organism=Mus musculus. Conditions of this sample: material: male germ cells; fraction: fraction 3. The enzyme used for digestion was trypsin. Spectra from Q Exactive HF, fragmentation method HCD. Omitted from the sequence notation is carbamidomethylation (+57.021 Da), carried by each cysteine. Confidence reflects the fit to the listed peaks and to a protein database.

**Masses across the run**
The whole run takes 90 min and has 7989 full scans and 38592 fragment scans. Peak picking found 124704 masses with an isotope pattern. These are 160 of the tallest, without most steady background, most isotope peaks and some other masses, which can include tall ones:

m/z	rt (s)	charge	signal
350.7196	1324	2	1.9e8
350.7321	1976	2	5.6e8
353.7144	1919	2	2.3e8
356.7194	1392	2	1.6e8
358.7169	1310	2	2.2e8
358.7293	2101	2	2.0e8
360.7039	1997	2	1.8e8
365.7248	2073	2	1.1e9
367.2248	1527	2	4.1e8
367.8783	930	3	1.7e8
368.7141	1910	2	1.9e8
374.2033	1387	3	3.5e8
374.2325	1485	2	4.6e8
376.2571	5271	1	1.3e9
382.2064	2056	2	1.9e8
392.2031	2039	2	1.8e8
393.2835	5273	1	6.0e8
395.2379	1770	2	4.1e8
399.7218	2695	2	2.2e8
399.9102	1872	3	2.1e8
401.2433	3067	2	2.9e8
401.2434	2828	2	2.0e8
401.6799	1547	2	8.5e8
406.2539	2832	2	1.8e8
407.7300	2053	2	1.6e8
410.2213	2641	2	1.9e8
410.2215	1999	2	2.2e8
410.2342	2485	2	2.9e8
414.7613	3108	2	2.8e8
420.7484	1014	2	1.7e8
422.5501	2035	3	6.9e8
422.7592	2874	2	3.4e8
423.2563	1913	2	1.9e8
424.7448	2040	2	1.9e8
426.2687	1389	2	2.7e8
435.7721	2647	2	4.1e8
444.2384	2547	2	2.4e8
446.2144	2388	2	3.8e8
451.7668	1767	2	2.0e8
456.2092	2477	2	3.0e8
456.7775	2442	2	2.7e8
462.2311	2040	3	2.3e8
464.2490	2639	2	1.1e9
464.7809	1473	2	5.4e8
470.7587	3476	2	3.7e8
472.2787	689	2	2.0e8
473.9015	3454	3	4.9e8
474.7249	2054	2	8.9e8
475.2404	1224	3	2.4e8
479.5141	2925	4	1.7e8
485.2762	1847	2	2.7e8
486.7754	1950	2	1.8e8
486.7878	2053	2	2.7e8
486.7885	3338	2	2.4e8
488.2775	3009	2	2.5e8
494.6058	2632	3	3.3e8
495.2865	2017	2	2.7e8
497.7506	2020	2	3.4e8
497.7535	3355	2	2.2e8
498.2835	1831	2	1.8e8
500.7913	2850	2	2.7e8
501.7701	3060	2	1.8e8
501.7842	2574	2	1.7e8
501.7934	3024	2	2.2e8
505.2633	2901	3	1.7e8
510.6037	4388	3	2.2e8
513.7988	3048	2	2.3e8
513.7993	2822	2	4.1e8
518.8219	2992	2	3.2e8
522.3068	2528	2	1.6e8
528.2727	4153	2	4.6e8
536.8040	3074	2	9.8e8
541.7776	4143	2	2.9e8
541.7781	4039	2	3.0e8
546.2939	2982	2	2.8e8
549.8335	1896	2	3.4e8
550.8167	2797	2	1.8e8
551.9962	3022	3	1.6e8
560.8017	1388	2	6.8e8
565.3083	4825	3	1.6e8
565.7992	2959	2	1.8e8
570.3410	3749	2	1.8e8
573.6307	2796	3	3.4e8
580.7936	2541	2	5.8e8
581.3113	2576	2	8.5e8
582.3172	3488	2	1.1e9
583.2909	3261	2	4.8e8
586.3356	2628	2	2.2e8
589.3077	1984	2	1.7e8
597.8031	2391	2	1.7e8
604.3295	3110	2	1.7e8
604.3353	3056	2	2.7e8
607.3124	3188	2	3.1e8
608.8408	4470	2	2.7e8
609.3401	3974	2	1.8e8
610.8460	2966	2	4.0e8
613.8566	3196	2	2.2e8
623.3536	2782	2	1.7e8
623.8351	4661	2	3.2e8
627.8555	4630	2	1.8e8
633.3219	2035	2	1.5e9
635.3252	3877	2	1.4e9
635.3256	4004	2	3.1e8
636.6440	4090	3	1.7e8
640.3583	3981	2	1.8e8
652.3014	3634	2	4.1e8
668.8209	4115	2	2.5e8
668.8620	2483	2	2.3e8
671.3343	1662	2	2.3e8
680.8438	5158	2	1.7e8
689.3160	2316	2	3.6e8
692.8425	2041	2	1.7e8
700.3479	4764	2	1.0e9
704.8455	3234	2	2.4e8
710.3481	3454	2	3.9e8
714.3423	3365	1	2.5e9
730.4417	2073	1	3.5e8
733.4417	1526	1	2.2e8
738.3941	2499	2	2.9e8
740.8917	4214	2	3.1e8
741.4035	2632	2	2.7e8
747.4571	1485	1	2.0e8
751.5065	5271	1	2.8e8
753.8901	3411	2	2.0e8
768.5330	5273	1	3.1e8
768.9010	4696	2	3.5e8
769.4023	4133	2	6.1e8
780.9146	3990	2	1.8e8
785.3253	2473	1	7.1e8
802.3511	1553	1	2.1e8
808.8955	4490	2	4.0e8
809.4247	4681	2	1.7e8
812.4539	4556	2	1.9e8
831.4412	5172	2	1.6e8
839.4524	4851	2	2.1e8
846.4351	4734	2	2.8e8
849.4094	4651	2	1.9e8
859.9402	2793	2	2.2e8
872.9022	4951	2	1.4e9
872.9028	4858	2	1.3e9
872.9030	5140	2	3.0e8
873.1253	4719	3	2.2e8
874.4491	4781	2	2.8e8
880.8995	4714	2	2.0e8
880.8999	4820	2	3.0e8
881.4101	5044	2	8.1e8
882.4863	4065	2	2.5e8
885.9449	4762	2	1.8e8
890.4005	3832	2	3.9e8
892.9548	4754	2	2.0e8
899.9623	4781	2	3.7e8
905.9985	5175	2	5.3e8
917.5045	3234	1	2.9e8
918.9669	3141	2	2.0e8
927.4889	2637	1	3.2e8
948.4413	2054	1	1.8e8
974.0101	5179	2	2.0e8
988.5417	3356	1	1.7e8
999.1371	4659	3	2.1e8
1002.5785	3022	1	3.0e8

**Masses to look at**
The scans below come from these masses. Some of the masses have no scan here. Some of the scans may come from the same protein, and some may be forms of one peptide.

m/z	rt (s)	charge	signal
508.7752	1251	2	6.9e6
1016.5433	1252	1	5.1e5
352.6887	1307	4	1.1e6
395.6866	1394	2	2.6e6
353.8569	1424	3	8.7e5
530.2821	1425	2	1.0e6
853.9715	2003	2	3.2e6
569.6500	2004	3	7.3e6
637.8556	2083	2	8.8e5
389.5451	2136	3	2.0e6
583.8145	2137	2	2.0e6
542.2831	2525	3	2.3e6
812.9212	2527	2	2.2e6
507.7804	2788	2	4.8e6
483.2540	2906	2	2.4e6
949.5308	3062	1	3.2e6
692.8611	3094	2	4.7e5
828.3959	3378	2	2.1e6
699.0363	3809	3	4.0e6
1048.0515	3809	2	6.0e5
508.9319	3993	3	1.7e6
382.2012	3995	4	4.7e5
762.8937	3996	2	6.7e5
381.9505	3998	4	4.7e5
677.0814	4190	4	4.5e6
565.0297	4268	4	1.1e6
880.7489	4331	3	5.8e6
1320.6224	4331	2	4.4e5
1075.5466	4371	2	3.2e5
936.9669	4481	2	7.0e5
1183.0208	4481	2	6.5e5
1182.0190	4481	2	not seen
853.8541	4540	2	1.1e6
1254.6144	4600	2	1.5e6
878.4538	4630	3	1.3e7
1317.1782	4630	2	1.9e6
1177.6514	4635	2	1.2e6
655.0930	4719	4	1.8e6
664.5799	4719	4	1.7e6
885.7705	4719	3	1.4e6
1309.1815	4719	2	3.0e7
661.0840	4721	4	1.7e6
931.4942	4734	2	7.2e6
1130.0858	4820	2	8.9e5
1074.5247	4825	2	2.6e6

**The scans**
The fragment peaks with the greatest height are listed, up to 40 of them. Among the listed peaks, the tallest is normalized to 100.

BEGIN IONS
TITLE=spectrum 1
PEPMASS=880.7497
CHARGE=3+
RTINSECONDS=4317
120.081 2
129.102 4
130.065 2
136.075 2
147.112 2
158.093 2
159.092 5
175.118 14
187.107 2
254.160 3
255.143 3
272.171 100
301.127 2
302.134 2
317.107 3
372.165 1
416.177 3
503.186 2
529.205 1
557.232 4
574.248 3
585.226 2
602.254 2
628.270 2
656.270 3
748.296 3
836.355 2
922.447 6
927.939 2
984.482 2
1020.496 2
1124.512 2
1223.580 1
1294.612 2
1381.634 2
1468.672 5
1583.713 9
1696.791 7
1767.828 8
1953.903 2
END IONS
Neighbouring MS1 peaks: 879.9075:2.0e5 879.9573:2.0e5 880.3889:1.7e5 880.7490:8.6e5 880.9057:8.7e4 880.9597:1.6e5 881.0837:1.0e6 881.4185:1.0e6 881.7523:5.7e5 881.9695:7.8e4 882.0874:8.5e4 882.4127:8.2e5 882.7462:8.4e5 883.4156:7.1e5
Top hit: VSDNWAIDSSAVSDWNVGRPPDPR [0.90]
Fragment assignments: 158.093 -> y1-NH3; 159.092 -> Imm-W; 175.118 -> y1; 187.107 -> b2; 254.160 -> y2-H2O; 255.143 -> y2-NH3; 272.171 -> y2; 301.127 -> internal NW; 302.134 -> b3; 317.107 -> internal SDN; 372.165 -> internal NWA; 416.177 -> b4; 503.186 -> internal SDNW; 585.226 -> b5-NH3; 602.254 -> b5; 656.270 -> b6-NH3; 927.939 -> y17^2; 984.482 -> y18^2

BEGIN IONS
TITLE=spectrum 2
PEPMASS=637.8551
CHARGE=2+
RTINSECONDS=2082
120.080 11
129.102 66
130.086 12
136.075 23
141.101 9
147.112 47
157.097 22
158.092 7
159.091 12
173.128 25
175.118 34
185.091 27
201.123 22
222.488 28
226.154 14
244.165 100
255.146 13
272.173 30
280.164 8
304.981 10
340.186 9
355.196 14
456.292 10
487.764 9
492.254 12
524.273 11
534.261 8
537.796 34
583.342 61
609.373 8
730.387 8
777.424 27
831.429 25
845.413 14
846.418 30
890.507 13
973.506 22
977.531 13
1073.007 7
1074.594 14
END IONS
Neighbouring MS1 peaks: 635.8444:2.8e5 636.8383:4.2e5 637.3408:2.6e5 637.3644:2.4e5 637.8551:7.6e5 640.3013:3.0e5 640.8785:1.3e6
Top hit: ISPSLGHPLEPK [0.99]
Fragment assignments: 129.102 -> y1-H2O; 130.086 -> y1-NH3; 147.112 -> y1; 157.097 -> internal SP-CO; 173.128 -> a2; 185.091 -> internal SP; 201.123 -> b2; 226.154 -> y2-H2O; 244.165 -> y2; 280.164 -> b3-H2O; 340.186 -> internal PLE; 355.196 -> y3-H2O; 492.254 -> internal PSLGH; 537.796 -> y10^2; 583.342 -> y5; 777.424 -> y7; 890.507 -> y8; 977.531 -> y9; 1074.594 -> y10

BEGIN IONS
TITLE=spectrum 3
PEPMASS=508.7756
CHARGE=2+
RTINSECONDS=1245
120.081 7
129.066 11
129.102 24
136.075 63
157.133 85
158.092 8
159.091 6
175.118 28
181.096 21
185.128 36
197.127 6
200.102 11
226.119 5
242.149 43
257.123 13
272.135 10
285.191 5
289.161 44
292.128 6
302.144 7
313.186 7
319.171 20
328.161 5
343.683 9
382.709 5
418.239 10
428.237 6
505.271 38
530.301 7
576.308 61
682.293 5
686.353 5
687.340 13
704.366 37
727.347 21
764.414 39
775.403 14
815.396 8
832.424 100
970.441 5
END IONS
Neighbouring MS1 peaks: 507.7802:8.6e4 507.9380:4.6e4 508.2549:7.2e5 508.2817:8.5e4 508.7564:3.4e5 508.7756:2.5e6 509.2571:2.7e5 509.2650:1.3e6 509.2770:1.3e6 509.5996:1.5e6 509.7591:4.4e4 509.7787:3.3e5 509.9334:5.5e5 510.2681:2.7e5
Top hit: ALGAQASVGSR [0.99]
Fragment assignments: 129.066 -> internal GA; 157.133 -> a2; 158.092 -> y1-NH3; 175.118 -> y1; 185.128 -> b2; 200.102 -> internal AQ; 242.149 -> b3; 257.123 -> internal GAQ; 285.191 -> a4; 302.144 -> y3-NH3; 313.186 -> b4; 319.171 -> y3; 328.161 -> internal GAQA; 343.683 -> y7-H2O^2; 418.239 -> y4; 505.271 -> y5; 576.308 -> y6; 686.353 -> y7-H2O; 687.340 -> y7-NH3; 704.366 -> y7; 775.403 -> y8; 815.396 -> y9-NH3; 832.424 -> y9

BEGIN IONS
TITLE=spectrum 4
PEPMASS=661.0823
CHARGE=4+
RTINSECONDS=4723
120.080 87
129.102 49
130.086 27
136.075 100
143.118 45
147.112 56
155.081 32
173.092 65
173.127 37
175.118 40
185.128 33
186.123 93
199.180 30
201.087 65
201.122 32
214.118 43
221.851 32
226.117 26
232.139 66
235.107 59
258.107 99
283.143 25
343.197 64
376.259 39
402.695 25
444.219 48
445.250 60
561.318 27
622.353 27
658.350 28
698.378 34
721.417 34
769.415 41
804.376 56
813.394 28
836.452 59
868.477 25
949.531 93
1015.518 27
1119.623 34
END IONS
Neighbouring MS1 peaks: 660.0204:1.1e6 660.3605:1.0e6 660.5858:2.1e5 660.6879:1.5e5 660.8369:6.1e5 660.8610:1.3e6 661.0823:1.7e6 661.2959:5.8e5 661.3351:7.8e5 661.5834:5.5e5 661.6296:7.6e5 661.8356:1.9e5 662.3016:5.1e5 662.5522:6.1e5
Top hit: NVLLDPQLVPGGGASEMAVAHALTEK with an aluminium ion in place of three protons (+23.958 Da) (unlocalised) [0.40]
Fragment assignments: 129.102 -> y1-H2O; 130.086 -> y1-NH3; 147.112 -> y1; 186.123 -> a2; 214.118 -> b2; 561.318 -> y5; 698.378 -> y6; 769.415 -> y7; 804.376 -> b7; 813.394 -> y17^2; 868.477 -> y8

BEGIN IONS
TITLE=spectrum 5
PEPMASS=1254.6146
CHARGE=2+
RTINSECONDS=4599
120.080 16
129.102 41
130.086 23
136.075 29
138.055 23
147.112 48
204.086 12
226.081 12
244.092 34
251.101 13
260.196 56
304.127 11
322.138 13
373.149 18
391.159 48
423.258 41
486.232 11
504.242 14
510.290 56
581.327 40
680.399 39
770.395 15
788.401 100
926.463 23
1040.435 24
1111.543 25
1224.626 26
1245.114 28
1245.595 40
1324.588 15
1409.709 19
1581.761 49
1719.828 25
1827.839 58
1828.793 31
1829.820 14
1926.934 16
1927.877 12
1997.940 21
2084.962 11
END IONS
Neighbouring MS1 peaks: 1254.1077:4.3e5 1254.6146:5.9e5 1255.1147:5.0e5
Top hit: ENFLAGRPPELGQGDMDVASYLK picked at isotope +1 [0.99]
Fragment assignments: 120.080 -> Imm-F; 129.102 -> y1-H2O; 130.086 -> y1-NH3; 136.075 -> Imm-Y; 147.112 -> y1; 226.081 -> b2-H2O; 244.092 -> b2; 251.101 -> internal SY; 260.196 -> y2; 304.127 -> internal ASY-H2O; 322.138 -> internal ASY; 373.149 -> b3-H2O; 391.159 -> b3; 423.258 -> y3; 486.232 -> b4-H2O; 504.242 -> b4; 510.290 -> y4; 581.327 -> y5; 680.399 -> y6; 770.395 -> b7-H2O; 788.401 -> b7; 926.463 -> y8; 1111.543 -> b10; 1224.626 -> b11; 1245.114 -> p-H2O^2; 1245.595 -> p-NH3^2; 1409.709 -> b13; 1581.761 -> b15; 1719.828 -> y16; 1827.839 -> b17; 1997.940 -> b19; 2084.962 -> b20

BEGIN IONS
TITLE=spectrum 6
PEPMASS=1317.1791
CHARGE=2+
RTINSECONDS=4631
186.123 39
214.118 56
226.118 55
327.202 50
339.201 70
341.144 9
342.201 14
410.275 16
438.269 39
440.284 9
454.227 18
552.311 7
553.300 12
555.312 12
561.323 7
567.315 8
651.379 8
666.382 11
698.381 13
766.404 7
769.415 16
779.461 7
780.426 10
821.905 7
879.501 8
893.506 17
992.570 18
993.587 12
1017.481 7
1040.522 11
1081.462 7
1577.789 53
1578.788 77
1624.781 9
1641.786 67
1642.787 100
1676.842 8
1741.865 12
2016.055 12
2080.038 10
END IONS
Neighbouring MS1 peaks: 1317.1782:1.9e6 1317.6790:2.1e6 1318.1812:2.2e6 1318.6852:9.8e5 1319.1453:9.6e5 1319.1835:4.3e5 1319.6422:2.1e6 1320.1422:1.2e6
Top hit: NVLLDPQLVPGGGASEM(ox)AVAHALTEK [0.90]
Fragment assignments: 186.123 -> a2; 214.118 -> b2; 327.202 -> b3; 339.201 -> internal PQL; 341.144 -> internal DPQ; 342.201 -> internal LLD; 438.269 -> internal PQLV; 440.284 -> b4; 454.227 -> internal LDPQ; 555.312 -> b5; 561.323 -> y5; 698.381 -> y6; 769.415 -> y7; 780.426 -> b7; 893.506 -> b8; 992.570 -> b9; 1577.789 -> y17-CH4SO; 1578.788 -> y17-CH4SO 13C; 1641.786 -> y17; 1642.787 -> y17 13C

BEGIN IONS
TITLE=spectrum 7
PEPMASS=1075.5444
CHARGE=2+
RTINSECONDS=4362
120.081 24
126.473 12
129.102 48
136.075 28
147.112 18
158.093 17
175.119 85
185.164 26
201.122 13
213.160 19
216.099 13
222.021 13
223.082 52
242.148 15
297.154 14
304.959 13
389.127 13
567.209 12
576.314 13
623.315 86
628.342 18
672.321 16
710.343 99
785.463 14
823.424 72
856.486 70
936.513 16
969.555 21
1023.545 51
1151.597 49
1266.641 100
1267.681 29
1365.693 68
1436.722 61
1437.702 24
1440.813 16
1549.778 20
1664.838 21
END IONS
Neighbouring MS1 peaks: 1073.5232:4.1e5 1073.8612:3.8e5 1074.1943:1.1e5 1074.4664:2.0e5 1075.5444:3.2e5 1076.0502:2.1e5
Top hit: LVGSEDLAVDQSIISPYTSR [0.99]
Fragment assignments: 136.075 -> Imm-Y; 158.093 -> y1-NH3; 175.119 -> y1; 185.164 -> a2; 201.122 -> internal SI; 213.160 -> b2; 216.099 -> internal QS; 389.127 -> internal GSED; 576.314 -> y10^2; 623.315 -> y5; 710.343 -> y6; 823.424 -> y7; 936.513 -> y8; 1023.545 -> y9; 1151.597 -> y10; 1266.641 -> y11; 1365.693 -> y12; 1436.722 -> y13; 1664.838 -> y15

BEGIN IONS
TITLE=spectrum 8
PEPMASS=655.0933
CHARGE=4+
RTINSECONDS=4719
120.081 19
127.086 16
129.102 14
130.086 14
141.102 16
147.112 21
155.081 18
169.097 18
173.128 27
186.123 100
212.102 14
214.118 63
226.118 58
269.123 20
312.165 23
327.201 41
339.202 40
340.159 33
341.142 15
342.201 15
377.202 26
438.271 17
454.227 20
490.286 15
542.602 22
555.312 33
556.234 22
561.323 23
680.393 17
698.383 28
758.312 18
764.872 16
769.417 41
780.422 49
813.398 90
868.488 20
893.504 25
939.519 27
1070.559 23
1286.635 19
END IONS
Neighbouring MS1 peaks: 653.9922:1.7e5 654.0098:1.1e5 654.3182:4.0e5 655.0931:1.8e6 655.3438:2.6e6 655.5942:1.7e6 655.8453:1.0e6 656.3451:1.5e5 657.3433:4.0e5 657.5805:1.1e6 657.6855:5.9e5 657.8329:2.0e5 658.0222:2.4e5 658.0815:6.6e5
Against scan 6, the neutral mass is about 16.00 Da lighter. Recurring here: scan 6's b2, b3, b5, b7, b8, y5, y6 and y7.
Top hit: NVLLDPQLVPGGGASEMAVAHALTEK [0.99]
Fragment assignments: 127.086 -> internal PG-CO; 129.102 -> y1-H2O; 130.086 -> y1-NH3; 147.112 -> y1; 155.081 -> internal PG; 186.123 -> a2; 212.102 -> internal PGG; 214.118 -> b2; 226.118 -> internal PQ; 269.123 -> internal PGGG; 327.201 -> b3; 339.202 -> internal PQL; 340.159 -> internal PGGGA; 341.142 -> internal DPQ; 342.201 -> internal LLD; 377.202 -> y3; 438.271 -> internal PQLV; 454.227 -> internal LDPQ; 490.286 -> y4; 542.602 -> y17^3; 555.312 -> b5; 561.323 -> y5; 698.383 -> y6; 764.872 -> y16^2; 769.417 -> y7; 780.422 -> b7; 813.398 -> y17^2; 868.488 -> y8; 893.504 -> b8; 939.519 -> y9; 1070.559 -> y10; 1286.635 -> y12

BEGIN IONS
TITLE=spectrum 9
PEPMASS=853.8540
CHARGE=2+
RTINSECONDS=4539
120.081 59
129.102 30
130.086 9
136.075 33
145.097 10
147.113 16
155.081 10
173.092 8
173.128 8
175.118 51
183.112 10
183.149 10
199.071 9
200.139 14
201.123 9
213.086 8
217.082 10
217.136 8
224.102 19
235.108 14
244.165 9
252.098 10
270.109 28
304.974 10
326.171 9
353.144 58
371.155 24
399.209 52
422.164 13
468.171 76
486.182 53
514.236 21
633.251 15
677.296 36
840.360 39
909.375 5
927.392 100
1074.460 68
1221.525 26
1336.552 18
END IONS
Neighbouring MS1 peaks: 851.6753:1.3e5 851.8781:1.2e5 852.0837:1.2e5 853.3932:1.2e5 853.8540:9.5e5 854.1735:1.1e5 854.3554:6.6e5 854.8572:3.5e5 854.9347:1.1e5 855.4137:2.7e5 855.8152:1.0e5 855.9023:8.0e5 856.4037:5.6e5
Top hit: (pyro)-QSATDFFSYYDSHR [0.99]
Fragment assignments: 120.081 -> Imm-F; 136.075 -> Imm-Y; 145.097 -> internal AT-CO; 155.081 -> internal AT-H2O; 173.092 -> internal AT; 175.118 -> y1; 199.071 -> b2; 217.082 -> internal TD; 235.108 -> internal FS; 252.098 -> b3-H2O; 270.109 -> b3; 353.144 -> b4-H2O; 371.155 -> b4; 399.209 -> y3; 468.171 -> b5-H2O; 486.182 -> b5; 514.236 -> y4; 633.251 -> b6; 677.296 -> y5; 840.360 -> y6; 909.375 -> y7-H2O; 927.392 -> y7; 1074.460 -> y8; 1221.525 -> y9; 1336.552 -> y10

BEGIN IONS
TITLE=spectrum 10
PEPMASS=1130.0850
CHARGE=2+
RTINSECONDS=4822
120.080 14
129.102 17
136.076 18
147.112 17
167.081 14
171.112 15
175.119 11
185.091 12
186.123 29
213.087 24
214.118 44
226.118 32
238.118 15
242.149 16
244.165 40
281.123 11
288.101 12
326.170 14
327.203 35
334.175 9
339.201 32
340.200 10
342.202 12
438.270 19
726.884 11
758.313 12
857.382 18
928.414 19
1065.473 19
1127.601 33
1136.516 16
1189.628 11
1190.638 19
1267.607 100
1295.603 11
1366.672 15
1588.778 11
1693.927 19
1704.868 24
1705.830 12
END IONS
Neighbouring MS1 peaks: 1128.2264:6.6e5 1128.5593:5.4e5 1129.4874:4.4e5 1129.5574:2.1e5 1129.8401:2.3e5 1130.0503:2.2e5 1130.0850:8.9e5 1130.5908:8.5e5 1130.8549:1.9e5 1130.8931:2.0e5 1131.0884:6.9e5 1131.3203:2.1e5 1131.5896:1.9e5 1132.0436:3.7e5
Against scan 8, the neutral mass is about 358.19 Da lighter. Shared peaks include scan 8's b2 and b3. Shifted by that mass: that scan's y6 to 340.200 (y3 here).
Top hit: NVLLDPQLVPGGGASEMAVAHAL [0.90]
Fragment assignments: 186.123 -> a2; 214.118 -> b2; 242.149 -> internal AVA; 326.170 -> internal LDP; 327.203 -> b3; 339.201 -> internal PQL; 340.200 -> y3; 342.202 -> internal LLD; 438.270 -> internal PQLV; 1267.607 -> y14; 1366.672 -> y15; 1704.868 -> y18

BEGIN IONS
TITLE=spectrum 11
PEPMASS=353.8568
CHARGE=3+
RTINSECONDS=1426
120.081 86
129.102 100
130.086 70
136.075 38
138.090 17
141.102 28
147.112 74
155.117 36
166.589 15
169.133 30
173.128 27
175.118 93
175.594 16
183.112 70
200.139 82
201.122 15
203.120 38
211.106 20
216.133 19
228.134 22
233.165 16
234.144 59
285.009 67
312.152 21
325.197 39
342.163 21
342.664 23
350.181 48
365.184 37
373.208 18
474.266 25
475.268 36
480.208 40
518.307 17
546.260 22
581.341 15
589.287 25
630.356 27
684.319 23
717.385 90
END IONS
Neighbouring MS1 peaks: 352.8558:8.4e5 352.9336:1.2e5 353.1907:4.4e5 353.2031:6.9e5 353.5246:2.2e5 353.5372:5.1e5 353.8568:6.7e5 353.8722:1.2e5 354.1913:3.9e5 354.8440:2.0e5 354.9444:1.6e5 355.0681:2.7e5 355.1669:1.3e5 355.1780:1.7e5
Top hit: NLRPVDMSK [0.99]
Fragment assignments: 129.102 -> y1-H2O; 130.086 -> y1-NH3; 147.112 -> y1; 200.139 -> a2; 211.106 -> b2-NH3; 216.133 -> y2-H2O; 228.134 -> b2; 234.144 -> y2; 312.152 -> internal PVD; 365.184 -> y3; 480.208 -> y4

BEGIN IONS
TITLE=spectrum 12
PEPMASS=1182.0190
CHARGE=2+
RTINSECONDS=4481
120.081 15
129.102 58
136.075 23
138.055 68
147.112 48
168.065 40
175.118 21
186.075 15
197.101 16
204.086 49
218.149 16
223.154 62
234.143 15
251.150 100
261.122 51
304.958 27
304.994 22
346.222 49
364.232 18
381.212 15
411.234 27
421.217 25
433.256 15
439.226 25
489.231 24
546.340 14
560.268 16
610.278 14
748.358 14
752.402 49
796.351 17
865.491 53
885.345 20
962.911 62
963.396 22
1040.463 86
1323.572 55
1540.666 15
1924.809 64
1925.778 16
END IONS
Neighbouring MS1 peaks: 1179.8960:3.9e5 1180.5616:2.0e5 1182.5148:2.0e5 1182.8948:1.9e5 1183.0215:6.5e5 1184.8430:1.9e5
Top hit: TISHPPDMSGWNPFGEDNFSK [0.90]
Fragment assignments: 120.081 -> Imm-F; 129.102 -> y1-H2O; 147.112 -> y1; 234.143 -> y2; 381.212 -> y3; 411.234 -> a4; 421.217 -> b4-H2O; 439.226 -> b4; 610.278 -> y5; 748.358 -> b7; 796.351 -> y7; 962.911 -> y17^2; 1040.463 -> y9; 1323.572 -> b12; 1924.809 -> y17

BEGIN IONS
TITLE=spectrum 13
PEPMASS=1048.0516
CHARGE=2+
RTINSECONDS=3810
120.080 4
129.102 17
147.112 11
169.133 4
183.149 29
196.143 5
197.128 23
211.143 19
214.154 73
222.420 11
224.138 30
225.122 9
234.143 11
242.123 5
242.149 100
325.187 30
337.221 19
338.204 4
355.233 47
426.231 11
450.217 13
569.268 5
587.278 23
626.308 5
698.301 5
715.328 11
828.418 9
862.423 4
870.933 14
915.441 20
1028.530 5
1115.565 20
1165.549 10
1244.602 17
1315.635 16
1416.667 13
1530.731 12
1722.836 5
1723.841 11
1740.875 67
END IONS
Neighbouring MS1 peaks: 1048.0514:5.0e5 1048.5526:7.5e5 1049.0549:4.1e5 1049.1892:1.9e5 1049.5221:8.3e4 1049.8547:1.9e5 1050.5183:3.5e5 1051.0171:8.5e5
Top hit: QLIPLNTAESLSLQHSESK [0.99]
Fragment assignments: 129.102 -> y1-H2O; 147.112 -> y1; 183.149 -> internal IP-CO; 211.143 -> internal IP; 214.154 -> a2; 224.138 -> b2-H2O; 225.122 -> b2-NH3; 234.143 -> y2; 242.149 -> b2; 325.187 -> internal PLN; 337.221 -> b3-H2O; 338.204 -> b3-NH3; 355.233 -> b3; 426.231 -> internal PLNT; 450.217 -> y4; 569.268 -> y5-H2O; 587.278 -> y5; 626.308 -> internal PLNTAE; 698.301 -> y6-NH3; 715.328 -> y6; 828.418 -> y7; 862.423 -> y16-NH3^2; 870.933 -> y16^2; 915.441 -> y8; 1028.530 -> y9; 1115.565 -> y10; 1244.602 -> y11; 1315.635 -> y12; 1530.731 -> y14; 1722.836 -> y16-H2O; 1723.841 -> y16-NH3; 1740.875 -> y16

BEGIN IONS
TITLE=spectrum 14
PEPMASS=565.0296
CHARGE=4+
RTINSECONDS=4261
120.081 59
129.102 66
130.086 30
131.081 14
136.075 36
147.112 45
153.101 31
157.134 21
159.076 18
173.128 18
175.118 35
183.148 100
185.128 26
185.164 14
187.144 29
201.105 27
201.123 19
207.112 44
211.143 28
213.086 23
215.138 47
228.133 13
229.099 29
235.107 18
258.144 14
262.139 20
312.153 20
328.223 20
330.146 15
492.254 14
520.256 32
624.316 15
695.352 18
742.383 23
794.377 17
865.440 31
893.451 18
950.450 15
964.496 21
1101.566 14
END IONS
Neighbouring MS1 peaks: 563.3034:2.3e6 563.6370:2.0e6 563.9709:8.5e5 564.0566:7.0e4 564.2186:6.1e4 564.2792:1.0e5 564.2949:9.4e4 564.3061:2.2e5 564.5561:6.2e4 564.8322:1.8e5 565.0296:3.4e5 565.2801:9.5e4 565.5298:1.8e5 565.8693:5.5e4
Top hit: LPMTPSKDWLHMDTVELDK picked at isotope +1 [0.60]
Fragment assignments: 129.102 -> y1-H2O; 130.086 -> y1-NH3; 147.112 -> y1; 183.148 -> a2; 211.143 -> b2; 262.139 -> y2; 330.146 -> internal PMT; 520.256 -> b9-NH3^2; 950.450 -> y8

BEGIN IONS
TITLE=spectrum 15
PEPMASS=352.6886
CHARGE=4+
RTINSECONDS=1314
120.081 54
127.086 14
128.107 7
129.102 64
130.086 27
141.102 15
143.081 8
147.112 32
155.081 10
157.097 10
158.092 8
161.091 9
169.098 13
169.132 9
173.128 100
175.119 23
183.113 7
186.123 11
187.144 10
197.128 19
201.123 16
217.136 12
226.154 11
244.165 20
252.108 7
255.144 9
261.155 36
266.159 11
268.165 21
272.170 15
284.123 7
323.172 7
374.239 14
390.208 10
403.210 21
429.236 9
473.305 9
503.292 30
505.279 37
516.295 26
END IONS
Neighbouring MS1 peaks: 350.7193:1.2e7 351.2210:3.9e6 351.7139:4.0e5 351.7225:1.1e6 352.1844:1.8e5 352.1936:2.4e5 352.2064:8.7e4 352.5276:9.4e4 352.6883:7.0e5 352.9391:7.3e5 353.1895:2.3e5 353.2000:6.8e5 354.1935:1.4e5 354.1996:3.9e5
Top hit: VPAPGEFSNHKPK [0.90]
Fragment assignments: 120.081 -> Imm-F; 129.102 -> y1-H2O; 130.086 -> y1-NH3; 147.112 -> y1; 169.132 -> a2; 197.128 -> b2; 226.154 -> y2-H2O; 244.165 -> y2; 268.165 -> b3; 284.123 -> internal PGE; 323.172 -> internal PAPG; 429.236 -> y7^2

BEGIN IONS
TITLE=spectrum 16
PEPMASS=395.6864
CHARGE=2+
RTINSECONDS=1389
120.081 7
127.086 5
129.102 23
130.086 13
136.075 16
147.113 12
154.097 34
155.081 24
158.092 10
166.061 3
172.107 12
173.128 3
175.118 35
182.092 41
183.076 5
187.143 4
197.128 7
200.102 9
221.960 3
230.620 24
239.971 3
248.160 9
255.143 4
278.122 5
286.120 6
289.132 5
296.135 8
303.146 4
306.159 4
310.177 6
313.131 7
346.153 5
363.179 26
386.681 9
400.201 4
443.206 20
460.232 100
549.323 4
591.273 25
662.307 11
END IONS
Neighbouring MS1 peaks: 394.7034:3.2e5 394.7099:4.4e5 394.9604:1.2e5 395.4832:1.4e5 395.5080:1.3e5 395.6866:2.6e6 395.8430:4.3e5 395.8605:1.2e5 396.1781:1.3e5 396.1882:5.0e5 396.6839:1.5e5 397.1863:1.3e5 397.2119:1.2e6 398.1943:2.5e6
Top hit: QAMPGMR [0.99]
Fragment assignments: 127.086 -> internal PG-CO; 155.081 -> internal PG; 158.092 -> y1-NH3; 172.107 -> a2; 175.118 -> y1; 182.092 -> b2-H2O; 183.076 -> b2-NH3; 200.102 -> b2; 230.620 -> y4^2; 286.120 -> internal MPG; 289.132 -> y2-NH3; 303.146 -> a3; 306.159 -> y2; 313.131 -> b3-H2O; 346.153 -> y3-NH3; 363.179 -> y3; 386.681 -> p-H2O^2; 443.206 -> y4-NH3; 460.232 -> y4; 591.273 -> y5; 662.307 -> y6

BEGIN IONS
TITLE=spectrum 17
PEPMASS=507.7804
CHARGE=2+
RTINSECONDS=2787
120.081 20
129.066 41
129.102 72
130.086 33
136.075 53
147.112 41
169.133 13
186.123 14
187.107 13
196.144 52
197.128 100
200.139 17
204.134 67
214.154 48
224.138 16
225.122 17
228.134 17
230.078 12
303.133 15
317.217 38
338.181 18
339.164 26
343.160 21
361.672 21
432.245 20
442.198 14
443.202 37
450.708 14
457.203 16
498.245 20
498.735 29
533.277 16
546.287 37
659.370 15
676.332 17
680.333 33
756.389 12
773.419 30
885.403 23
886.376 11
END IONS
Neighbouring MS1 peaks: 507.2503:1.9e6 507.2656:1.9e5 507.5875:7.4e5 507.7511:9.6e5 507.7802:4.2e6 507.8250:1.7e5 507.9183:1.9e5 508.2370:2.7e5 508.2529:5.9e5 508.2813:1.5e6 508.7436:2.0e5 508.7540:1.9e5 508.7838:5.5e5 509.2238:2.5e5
Top hit: QINLNDLGK [0.99]
Fragment assignments: 129.102 -> y1-H2O; 130.086 -> y1-NH3; 147.112 -> y1; 186.123 -> y2-H2O; 187.107 -> y2-NH3; 200.139 -> internal IN-CO; 204.134 -> y2; 214.154 -> a2; 224.138 -> b2-H2O; 225.122 -> b2-NH3; 228.134 -> internal IN; 230.078 -> internal ND; 317.217 -> y3; 338.181 -> b3-H2O; 339.164 -> b3-NH3; 343.160 -> internal LND; 432.245 -> y4; 457.203 -> internal NLND; 546.287 -> y5; 659.370 -> y6; 680.333 -> b6-H2O; 756.389 -> y7-NH3; 773.419 -> y7

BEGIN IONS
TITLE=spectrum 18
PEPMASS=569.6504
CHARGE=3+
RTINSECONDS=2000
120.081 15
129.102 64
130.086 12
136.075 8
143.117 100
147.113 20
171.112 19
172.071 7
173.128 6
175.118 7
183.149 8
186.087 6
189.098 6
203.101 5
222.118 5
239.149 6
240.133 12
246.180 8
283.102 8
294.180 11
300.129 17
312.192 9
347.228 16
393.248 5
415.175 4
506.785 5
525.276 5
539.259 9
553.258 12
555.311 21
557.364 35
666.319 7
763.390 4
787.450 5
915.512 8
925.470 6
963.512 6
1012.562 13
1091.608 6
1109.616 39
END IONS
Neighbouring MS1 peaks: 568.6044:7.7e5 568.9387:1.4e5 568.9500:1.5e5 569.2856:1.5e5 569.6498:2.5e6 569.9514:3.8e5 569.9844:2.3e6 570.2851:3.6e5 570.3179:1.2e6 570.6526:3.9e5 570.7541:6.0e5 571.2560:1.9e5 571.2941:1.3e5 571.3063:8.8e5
Top hit: GLNGQKPPGATEPITVK [0.99]
Fragment assignments: 129.102 -> y1-H2O; 130.086 -> y1-NH3; 143.117 -> a2; 147.113 -> y1; 171.112 -> b2; 172.071 -> internal NG; 186.087 -> internal GQ; 246.180 -> y2; 294.180 -> internal PIT-H2O; 300.129 -> internal NGQ; 312.192 -> internal PIT; 347.228 -> y3; 506.785 -> y10^2; 553.258 -> internal PPGATE; 555.311 -> y11^2; 557.364 -> y5; 787.450 -> y7; 915.512 -> y9; 1012.562 -> y10; 1091.608 -> y11-H2O; 1109.616 -> y11

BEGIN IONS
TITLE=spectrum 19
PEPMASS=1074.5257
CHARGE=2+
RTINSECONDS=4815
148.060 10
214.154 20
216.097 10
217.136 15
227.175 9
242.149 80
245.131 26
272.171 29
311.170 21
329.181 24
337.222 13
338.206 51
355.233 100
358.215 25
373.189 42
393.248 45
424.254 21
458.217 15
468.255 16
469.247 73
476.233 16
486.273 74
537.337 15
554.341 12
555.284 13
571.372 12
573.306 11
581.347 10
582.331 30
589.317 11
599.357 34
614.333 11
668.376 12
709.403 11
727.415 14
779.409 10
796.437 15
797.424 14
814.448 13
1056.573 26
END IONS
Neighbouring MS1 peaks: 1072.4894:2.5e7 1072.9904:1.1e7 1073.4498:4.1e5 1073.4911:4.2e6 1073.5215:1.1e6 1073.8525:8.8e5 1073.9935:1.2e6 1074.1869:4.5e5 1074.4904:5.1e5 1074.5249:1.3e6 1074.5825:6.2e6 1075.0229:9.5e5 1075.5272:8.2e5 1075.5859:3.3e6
Top hit: MLLDPMGGIVM(ox)TN(deam)DGNAILR [0.25]; else MLLDPM(ox)GGIVMTN(deam)DGNAILR [0.10]
Fragment assignments (top candidate): 217.136 -> a2; 245.131 -> b2; 358.215 -> b3

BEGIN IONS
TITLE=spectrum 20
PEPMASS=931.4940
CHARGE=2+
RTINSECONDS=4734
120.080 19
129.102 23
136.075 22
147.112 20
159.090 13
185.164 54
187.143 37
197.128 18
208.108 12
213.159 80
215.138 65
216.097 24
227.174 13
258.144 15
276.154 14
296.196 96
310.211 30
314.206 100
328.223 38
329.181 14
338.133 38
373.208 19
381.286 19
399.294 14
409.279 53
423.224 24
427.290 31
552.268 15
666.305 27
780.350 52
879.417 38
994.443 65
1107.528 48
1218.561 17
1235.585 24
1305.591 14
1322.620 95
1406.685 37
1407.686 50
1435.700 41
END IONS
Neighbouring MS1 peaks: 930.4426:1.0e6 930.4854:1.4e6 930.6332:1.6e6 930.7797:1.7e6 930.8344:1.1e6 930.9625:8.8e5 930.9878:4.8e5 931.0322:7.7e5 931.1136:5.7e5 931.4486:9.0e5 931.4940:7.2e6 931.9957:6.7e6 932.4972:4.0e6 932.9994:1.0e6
Top hit: VLTLLSQIDVNNEFEK [0.99]
Fragment assignments: 120.080 -> Imm-F; 129.102 -> y1-H2O; 147.112 -> y1; 185.164 -> a2; 187.143 -> internal LT-CO; 197.128 -> internal LT-H2O; 213.159 -> b2; 215.138 -> internal LT; 216.097 -> internal SQ; 227.174 -> internal LL; 258.144 -> y2-H2O; 276.154 -> y2; 296.196 -> b3-H2O; 310.211 -> internal LTL-H2O; 314.206 -> b3; 328.223 -> internal LTL; 329.181 -> internal LSQ; 399.294 -> a4; 409.279 -> b4-H2O; 423.224 -> y3; 427.290 -> b4; 552.268 -> y4; 666.305 -> y5; 780.350 -> y6; 879.417 -> y7; 994.443 -> y8; 1107.528 -> y9; 1218.561 -> y10-NH3; 1235.585 -> y10; 1305.591 -> y11-NH3; 1322.620 -> y11; 1435.700 -> y12

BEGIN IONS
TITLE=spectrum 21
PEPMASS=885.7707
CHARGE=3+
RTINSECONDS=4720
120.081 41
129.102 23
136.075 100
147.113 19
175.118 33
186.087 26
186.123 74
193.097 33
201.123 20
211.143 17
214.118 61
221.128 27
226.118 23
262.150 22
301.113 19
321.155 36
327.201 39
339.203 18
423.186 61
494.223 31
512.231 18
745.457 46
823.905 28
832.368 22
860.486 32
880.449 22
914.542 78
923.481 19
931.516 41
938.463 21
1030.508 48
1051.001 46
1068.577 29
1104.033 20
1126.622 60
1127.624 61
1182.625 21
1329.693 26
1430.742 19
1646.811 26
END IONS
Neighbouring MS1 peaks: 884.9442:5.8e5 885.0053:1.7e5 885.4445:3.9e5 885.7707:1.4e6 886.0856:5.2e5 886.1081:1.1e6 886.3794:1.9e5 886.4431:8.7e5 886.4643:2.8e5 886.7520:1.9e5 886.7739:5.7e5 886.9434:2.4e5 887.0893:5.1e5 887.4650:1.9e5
Top hit: NVLLDPQLVPGGGASEMAVAHALTEK with a calcium ion in place of two protons (+37.947 Da); the site is not settled [0.40]
Fragment assignments: 129.102 -> y1-H2O; 147.113 -> y1; 186.087 -> internal GGA; 186.123 -> a2; 214.118 -> b2; 327.201 -> b3; 339.203 -> internal PQL; 832.368 -> y17^2; 1051.001 -> y21^2

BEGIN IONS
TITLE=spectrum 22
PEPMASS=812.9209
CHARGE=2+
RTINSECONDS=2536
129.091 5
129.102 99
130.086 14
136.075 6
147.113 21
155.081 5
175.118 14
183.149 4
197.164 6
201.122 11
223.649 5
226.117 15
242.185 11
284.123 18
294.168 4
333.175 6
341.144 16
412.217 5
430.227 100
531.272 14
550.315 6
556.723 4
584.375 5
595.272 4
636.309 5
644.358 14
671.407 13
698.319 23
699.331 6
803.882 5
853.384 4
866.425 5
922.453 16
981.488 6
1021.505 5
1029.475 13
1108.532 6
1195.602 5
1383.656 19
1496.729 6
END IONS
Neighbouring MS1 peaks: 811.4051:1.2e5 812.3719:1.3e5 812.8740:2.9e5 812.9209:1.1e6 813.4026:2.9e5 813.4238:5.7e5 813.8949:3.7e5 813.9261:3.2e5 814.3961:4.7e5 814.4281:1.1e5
Top hit: KLSSTSVYDLTPGEK [0.99]
Fragment assignments: 129.102 -> y1-H2O; 130.086 -> y1-NH3; 136.075 -> Imm-Y; 147.113 -> y1; 155.081 -> internal PG; 201.122 -> internal LS; 242.185 -> b2; 284.123 -> internal PGE; 333.175 -> y3; 412.217 -> y4-H2O; 430.227 -> y4; 531.272 -> y5; 644.358 -> y6; 922.453 -> y8; 981.488 -> b9; 1021.505 -> y9; 1108.532 -> y10; 1195.602 -> b11; 1383.656 -> y13; 1496.729 -> y14

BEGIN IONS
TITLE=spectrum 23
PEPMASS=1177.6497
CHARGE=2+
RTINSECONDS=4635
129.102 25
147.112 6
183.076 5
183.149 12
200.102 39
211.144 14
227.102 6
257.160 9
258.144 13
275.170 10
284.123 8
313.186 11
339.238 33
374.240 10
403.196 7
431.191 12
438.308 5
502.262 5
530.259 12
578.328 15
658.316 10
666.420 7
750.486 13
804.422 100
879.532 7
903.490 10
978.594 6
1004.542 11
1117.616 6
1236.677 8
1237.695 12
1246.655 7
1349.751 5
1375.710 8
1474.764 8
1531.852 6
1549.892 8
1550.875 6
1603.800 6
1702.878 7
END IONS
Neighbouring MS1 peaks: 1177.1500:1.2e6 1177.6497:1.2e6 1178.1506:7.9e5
Top hit: AQLPLKVEVEEITVPEGFVQK picked at isotope +1 [0.99]
Fragment assignments: 129.102 -> y1-H2O; 147.112 -> y1; 183.076 -> b2-NH3; 183.149 -> internal LP-CO; 200.102 -> b2; 211.144 -> internal LP; 227.102 -> internal PE; 257.160 -> y2-H2O; 258.144 -> y2-NH3; 275.170 -> y2; 284.123 -> internal PEG; 313.186 -> b3; 339.238 -> internal PLK; 374.240 -> y3; 431.191 -> internal PEGF; 438.308 -> internal PLKV; 530.259 -> internal PEGFV; 578.328 -> y5; 658.316 -> internal PEGFVQ; 666.420 -> internal PLKVEV; 750.486 -> b7; 804.422 -> y7; 879.532 -> b8; 903.490 -> y8; 978.594 -> b9; 1004.542 -> y9; 1117.616 -> y10; 1236.677 -> b11; 1246.655 -> y11; 1349.751 -> b12; 1375.710 -> y12; 1474.764 -> y13; 1531.852 -> b14-H2O; 1549.892 -> b14; 1603.800 -> y14; 1702.878 -> y15

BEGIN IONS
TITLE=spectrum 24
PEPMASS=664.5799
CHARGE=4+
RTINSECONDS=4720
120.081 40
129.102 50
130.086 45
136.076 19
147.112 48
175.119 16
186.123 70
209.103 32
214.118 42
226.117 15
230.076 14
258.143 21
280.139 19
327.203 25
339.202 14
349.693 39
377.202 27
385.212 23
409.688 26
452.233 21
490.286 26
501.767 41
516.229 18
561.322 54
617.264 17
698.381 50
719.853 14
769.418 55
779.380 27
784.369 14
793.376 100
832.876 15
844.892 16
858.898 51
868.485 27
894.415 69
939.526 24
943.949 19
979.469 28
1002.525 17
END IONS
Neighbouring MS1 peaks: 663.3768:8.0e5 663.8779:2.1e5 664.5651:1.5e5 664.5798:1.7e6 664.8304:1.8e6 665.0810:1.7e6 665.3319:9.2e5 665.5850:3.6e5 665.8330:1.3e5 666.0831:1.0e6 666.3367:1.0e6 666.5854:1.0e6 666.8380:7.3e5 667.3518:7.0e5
Top hit: NVLLDPQLVPGGGASEMAVAHALTEK + a calcium ion in place of two protons (+37.947 Da) (site open) [0.40]
Fragment assignments: 129.102 -> y1-H2O; 130.086 -> y1-NH3; 147.112 -> y1; 186.123 -> a2; 209.103 -> internal AH; 214.118 -> b2; 226.117 -> internal PQ; 258.143 -> y2-H2O; 280.139 -> internal AHA; 327.203 -> b3; 339.202 -> internal PQL; 349.693 -> y6^2; 377.202 -> y3; 385.212 -> y7^2; 490.286 -> y4; 561.322 -> y5; 698.381 -> y6; 769.418 -> y7; 868.485 -> y8; 939.526 -> y9

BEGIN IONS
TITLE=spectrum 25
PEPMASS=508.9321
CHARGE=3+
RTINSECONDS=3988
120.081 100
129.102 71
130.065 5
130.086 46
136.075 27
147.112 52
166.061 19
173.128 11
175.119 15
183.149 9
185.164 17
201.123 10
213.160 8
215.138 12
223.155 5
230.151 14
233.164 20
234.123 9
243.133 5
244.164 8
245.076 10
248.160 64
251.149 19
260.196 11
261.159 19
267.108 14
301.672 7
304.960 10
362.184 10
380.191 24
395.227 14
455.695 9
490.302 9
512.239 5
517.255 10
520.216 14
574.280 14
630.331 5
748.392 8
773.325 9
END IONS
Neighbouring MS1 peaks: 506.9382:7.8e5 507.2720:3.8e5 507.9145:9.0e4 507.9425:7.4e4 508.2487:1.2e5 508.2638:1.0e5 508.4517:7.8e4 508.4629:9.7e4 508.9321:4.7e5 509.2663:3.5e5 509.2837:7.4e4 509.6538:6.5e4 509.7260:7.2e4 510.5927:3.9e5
Top hit: IHELHFMDELIK [0.99]
Fragment assignments: 120.081 -> Imm-F; 129.102 -> y1-H2O; 130.086 -> y1-NH3; 147.112 -> y1; 223.155 -> a2; 251.149 -> b2; 260.196 -> y2; 362.184 -> b3-H2O; 380.191 -> b3; 512.239 -> b8^2; 630.331 -> b5; 748.392 -> y6

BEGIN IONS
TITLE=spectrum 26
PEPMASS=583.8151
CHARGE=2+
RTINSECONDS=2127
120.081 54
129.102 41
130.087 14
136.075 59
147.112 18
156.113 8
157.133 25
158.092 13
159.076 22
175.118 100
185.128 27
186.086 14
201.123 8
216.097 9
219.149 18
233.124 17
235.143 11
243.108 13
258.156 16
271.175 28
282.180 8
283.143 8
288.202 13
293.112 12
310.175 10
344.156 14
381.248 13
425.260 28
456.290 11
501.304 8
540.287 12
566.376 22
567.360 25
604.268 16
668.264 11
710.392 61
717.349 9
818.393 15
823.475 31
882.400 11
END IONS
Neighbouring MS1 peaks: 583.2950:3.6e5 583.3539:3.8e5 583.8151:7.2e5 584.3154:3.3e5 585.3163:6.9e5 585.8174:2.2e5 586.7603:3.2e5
Top hit: TGGQLGLDHLR [0.99]
Fragment assignments: 158.092 -> y1-NH3; 159.076 -> b2; 175.118 -> y1; 216.097 -> b3; 243.108 -> internal GGQ; 271.175 -> y2-NH3; 288.202 -> y2; 344.156 -> b4; 425.260 -> y3; 540.287 -> y4; 710.392 -> y6; 823.475 -> y7

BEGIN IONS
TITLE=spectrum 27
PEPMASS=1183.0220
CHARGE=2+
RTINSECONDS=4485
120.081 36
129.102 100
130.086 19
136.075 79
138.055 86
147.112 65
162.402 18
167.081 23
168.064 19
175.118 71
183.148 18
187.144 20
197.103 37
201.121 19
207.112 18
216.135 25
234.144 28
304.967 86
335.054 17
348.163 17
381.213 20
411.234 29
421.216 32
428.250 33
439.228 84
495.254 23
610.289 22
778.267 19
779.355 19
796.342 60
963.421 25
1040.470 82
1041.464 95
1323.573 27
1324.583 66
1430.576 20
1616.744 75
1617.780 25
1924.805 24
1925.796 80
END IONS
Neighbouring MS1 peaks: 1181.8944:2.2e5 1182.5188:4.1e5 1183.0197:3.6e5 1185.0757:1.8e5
Top hit: TISHPPDMSGWNPFGEDNFSK picked at isotope +2 [0.90]
Fragment assignments: 120.081 -> Imm-F; 129.102 -> y1-H2O; 130.086 -> y1-NH3; 147.112 -> y1; 187.144 -> a2; 216.135 -> y2-H2O; 234.144 -> y2; 381.213 -> y3; 411.234 -> a4; 421.216 -> b4-H2O; 439.228 -> b4; 495.254 -> y4; 796.342 -> y7; 1040.470 -> y9; 1323.573 -> b12; 1324.583 -> b12 13C; 1924.805 -> y17; 1925.796 -> y17 13C

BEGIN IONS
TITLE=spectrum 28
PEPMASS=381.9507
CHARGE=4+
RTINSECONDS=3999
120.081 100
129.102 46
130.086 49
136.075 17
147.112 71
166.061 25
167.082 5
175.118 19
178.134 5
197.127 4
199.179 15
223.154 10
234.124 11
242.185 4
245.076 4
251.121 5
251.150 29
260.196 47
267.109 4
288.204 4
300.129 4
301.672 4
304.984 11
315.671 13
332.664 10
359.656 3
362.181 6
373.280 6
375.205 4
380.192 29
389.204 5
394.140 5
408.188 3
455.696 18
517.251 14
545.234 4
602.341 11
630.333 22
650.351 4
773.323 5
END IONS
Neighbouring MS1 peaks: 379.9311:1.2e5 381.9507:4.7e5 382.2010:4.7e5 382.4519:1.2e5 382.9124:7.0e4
The same neutral mass as scan 25, at another charge and at about the same time. Recurring here: that scan's b2, b3, b5, y1 and y2.
Top hit: IHELHFMDELIK [0.99]
Fragment assignments: 120.081 -> Imm-F; 129.102 -> y1-H2O; 130.086 -> y1-NH3; 147.112 -> y1; 223.154 -> a2; 242.185 -> y2-H2O; 245.076 -> internal DE; 251.150 -> b2; 260.196 -> y2; 267.109 -> internal HE; 315.671 -> b5^2; 362.181 -> b3-H2O; 373.280 -> y3; 380.192 -> b3; 389.204 -> b6^2; 394.140 -> internal FMD; 517.251 -> internal HELH; 602.341 -> a5; 630.333 -> b5

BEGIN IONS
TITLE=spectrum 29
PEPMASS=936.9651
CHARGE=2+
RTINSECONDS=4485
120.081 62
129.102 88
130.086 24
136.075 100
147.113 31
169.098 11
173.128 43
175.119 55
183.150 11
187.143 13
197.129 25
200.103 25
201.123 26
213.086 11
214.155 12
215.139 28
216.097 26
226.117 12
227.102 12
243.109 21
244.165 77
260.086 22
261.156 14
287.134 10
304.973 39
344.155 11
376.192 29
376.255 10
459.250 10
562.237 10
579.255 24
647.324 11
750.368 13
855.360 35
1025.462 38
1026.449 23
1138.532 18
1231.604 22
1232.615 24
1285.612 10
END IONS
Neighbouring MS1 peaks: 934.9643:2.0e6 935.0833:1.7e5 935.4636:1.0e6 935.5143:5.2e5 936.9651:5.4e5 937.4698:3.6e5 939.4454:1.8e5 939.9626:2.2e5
Top hit: ITGQSLGYGFVN(deam)YIDPK [0.45]; else TVIGSEFIGIGGSYDGSGR picked at isotope +1 [0.30]
Fragment assignments (top candidate): 120.081 -> Imm-F; 129.102 -> y1-H2O; 130.086 -> y1-NH3; 136.075 -> Imm-Y; 147.113 -> y1; 187.143 -> a2; 197.129 -> b2-H2O; 215.139 -> b2; 244.165 -> y2; 287.134 -> internal TGQ; 750.368 -> y6

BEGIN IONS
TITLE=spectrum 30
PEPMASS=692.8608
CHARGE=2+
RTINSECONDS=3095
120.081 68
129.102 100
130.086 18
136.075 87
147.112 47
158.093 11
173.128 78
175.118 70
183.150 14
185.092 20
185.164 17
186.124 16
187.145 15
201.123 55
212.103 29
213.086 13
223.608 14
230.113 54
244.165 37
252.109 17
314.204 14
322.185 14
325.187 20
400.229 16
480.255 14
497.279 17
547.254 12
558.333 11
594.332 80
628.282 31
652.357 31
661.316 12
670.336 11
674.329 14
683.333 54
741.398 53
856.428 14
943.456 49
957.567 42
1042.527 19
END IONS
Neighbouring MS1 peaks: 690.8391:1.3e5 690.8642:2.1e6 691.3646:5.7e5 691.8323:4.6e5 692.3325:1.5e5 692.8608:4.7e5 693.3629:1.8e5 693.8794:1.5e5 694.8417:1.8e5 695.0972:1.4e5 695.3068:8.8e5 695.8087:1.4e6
Top hit: QTLVSDFPPPAGR [0.99]
Fragment assignments: 120.081 -> Imm-F; 158.093 -> y1-NH3; 175.118 -> y1; 212.103 -> b2-H2O; 213.086 -> b2-NH3; 230.113 -> b2; 314.204 -> internal TLV; 325.187 -> b3-H2O; 400.229 -> y4; 480.255 -> y5-NH3; 497.279 -> y5; 594.332 -> y6; 741.398 -> y7; 856.428 -> y8; 943.456 -> y9; 1042.527 -> y10

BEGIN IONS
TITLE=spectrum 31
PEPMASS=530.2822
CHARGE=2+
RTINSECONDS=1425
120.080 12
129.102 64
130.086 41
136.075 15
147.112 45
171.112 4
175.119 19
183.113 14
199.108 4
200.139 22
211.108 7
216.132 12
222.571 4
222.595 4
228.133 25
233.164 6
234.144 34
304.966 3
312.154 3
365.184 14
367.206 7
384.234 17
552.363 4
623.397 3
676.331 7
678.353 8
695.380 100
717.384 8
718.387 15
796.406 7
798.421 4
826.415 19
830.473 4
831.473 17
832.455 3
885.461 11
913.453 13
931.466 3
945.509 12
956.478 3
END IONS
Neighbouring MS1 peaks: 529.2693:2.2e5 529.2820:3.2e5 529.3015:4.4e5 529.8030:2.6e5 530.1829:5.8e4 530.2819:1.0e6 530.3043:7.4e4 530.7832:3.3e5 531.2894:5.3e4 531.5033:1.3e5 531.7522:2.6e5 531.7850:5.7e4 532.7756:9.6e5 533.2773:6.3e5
Same neutral mass as scan 11, in a different charge state and at about the same time. Shared peaks include that scan's b2, y1, y2 and y3.
Top hit: NLRPVDMSK [0.99]
Fragment assignments: 129.102 -> y1-H2O; 130.086 -> y1-NH3; 147.112 -> y1; 200.139 -> a2; 211.108 -> b2-NH3; 216.132 -> y2-H2O; 228.133 -> b2; 234.144 -> y2; 312.154 -> internal PVD; 365.184 -> y3; 367.206 -> b3-NH3; 384.234 -> b3; 676.331 -> y6; 678.353 -> b6-NH3; 695.380 -> b6; 798.421 -> a7; 826.415 -> b7; 885.461 -> a8; 913.453 -> b8; 945.509 -> y8

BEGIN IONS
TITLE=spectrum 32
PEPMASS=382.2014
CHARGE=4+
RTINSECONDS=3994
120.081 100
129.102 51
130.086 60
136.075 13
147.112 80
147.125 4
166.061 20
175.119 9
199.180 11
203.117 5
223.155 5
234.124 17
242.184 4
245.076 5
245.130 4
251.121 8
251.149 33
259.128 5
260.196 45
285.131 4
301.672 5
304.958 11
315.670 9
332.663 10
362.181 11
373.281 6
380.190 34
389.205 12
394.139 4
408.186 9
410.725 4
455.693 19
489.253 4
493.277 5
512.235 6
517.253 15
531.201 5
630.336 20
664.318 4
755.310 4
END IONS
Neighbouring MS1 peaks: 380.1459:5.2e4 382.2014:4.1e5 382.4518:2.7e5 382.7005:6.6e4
Top hit: IHELHFMDELIK picked at isotope +1 [0.99]
Fragment assignments: 120.081 -> Imm-F; 129.102 -> y1-H2O; 130.086 -> y1-NH3; 147.112 -> y1; 223.155 -> a2; 242.184 -> y2-H2O; 245.076 -> internal DE; 251.149 -> b2; 260.196 -> y2; 315.670 -> b5^2; 362.181 -> b3-H2O; 373.281 -> y3; 380.190 -> b3; 389.205 -> b6^2; 394.139 -> internal FMD; 493.277 -> b4; 512.235 -> b8^2; 517.253 -> internal HELH; 531.201 -> internal HFMD; 630.336 -> b5

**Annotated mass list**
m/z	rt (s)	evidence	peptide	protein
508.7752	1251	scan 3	ALGAQASVGSR	Babam1
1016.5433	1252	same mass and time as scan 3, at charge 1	ALGAQASVGSR	Babam1
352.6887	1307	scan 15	VPAPGEFSNHKPK	Bmp2k
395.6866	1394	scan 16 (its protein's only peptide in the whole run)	QAMPGMR	Dnmt3b (rests on one peptide)
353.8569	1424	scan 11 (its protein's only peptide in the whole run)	NLRPVDMSK	Ehbp1 (rests on one peptide)
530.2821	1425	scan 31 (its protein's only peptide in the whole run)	NLRPVDMSK	Ehbp1 (rests on one peptide)
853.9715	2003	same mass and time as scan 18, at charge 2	GLNGQKPPGATEPITVK	Elavl2
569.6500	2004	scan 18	GLNGQKPPGATEPITVK	Elavl2
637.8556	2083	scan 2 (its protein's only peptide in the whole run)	ISPSLGHPLEPK	Med16 (rests on one peptide)
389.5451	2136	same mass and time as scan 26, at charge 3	TGGQLGLDHLR	Rab3gap1
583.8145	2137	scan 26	TGGQLGLDHLR	Rab3gap1
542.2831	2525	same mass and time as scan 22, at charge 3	KLSSTSVYDLTPGEK	Baz1a
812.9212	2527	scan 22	KLSSTSVYDLTPGEK	Baz1a
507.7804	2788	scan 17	QINLNDLGK	Prorsd1
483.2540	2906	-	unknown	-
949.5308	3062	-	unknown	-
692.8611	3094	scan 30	QTLVSDFPPPAGR	Rab3gap1
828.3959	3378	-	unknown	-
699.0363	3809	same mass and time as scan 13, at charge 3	QLIPLNTAESLSLQHSESK	Baz1a
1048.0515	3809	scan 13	QLIPLNTAESLSLQHSESK	Baz1a
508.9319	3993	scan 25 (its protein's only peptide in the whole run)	IHELHFMDELIK	Wdr62 (rests on one peptide)
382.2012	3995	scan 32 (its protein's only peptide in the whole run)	IHELHFMDELIK picked at isotope +1	Wdr62 (rests on one peptide)
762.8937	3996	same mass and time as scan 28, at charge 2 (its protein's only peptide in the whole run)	IHELHFMDELIK	Wdr62 (rests on one peptide)
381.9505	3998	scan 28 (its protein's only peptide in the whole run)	IHELHFMDELIK	Wdr62 (rests on one peptide)
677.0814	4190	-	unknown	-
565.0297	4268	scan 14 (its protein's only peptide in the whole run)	LPMTPSKDWLHMDTVELDK picked at isotope +1 (uncertain)	Rpap1, if the peptide is right (rests on one peptide)
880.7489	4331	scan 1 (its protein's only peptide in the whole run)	VSDNWAIDSSAVSDWNVGRPPDPR	a variant or close relative of Acp1 (rests on one peptide)
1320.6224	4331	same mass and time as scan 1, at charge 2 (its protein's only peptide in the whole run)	VSDNWAIDSSAVSDWNVGRPPDPR	a variant or close relative of Acp1 (rests on one peptide)
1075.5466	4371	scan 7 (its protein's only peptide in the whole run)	LVGSEDLAVDQSIISPYTSR	Kat14 (rests on one peptide)
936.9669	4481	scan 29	ITGQSLGYGFVN(deam)YIDPK (only a guess)	Elavl2 (or a close relative), if the peptide is right
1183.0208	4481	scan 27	TISHPPDMSGWNPFGEDNFSK picked at isotope +2	Bmp2k
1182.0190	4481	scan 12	TISHPPDMSGWNPFGEDNFSK	Bmp2k
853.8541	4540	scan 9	(pyro)-QSATDFFSYYDSHR	Nup205
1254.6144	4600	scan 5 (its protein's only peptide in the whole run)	ENFLAGRPPELGQGDMDVASYLK picked at isotope +1	Fcsk (rests on one peptide)
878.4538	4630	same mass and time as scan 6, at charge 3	NVLLDPQLVPGGGASEM(ox)AVAHALTEK	Cct3
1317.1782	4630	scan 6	NVLLDPQLVPGGGASEM(ox)AVAHALTEK	Cct3
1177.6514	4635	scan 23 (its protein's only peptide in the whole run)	AQLPLKVEVEEITVPEGFVQK picked at isotope +1	Fcsk (rests on one peptide)
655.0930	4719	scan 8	NVLLDPQLVPGGGASEMAVAHALTEK	Cct3
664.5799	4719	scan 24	NVLLDPQLVPGGGASEMAVAHALTEK with a calcium ion in place of two protons (+37.947 Da) (unlocalised) (only a guess)	Cct3, if the peptide is right
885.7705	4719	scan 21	NVLLDPQLVPGGGASEMAVAHALTEK and a calcium ion in place of two protons (+37.947 Da), position not fixed by the fragments (only a guess)	Cct3, if the peptide is right
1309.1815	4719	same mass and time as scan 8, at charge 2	NVLLDPQLVPGGGASEMAVAHALTEK	Cct3
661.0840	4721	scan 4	NVLLDPQLVPGGGASEMAVAHALTEK plus an aluminium ion in place of three protons (+23.958 Da), site not determined (only a guess)	Cct3, if the peptide is right
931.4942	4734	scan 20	VLTLLSQIDVNNEFEK	Nup205
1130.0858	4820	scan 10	NVLLDPQLVPGGGASEMAVAHAL	Cct3
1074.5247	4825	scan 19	MLLDPMGGIVM(ox)TN(deam)DGNAILR (only a guess)	Cct3, if the peptide is right

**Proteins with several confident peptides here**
- Scans 5 and 23: 2 peptides of L-fucose kinase (Fcsk, Q7TMC8). These scans cover residues 279-301 and 902-922 of its 1090 residues.
- Scans 6, 8 and 10: 2 peptides of T-complex protein 1 subunit gamma (Cct3, P80318). These scans cover residues 400-425 of its 545 residues. Scans 4, 19, 21 and 24 may belong here too.
- Scans 9 and 20: 2 peptides of MKIAA0225 protein (Nup205, Q6ZQG1). These scans cover residues 245-260 and 1881-1894 of its 2067 residues.
- Scans 12, 15 and 27: 2 peptides of BMP-2-inducible protein kinase (Bmp2k, Q91Z96). These scans cover residues 394-406 and 601-621 of its 1138 residues.
- Scans 13 and 22: 2 peptides of Bromodomain adjacent to zinc finger domain protein 1A (Baz1a, O88379). These scans cover residues 600-614 and 1386-1404 of its 1555 residues.
- Scans 26 and 30: 2 peptides of Rab3 GTPase-activating protein catalytic subunit (Rab3gap1, Q80UJ7). These scans cover residues 552-562 and 925-937 of its 981 residues.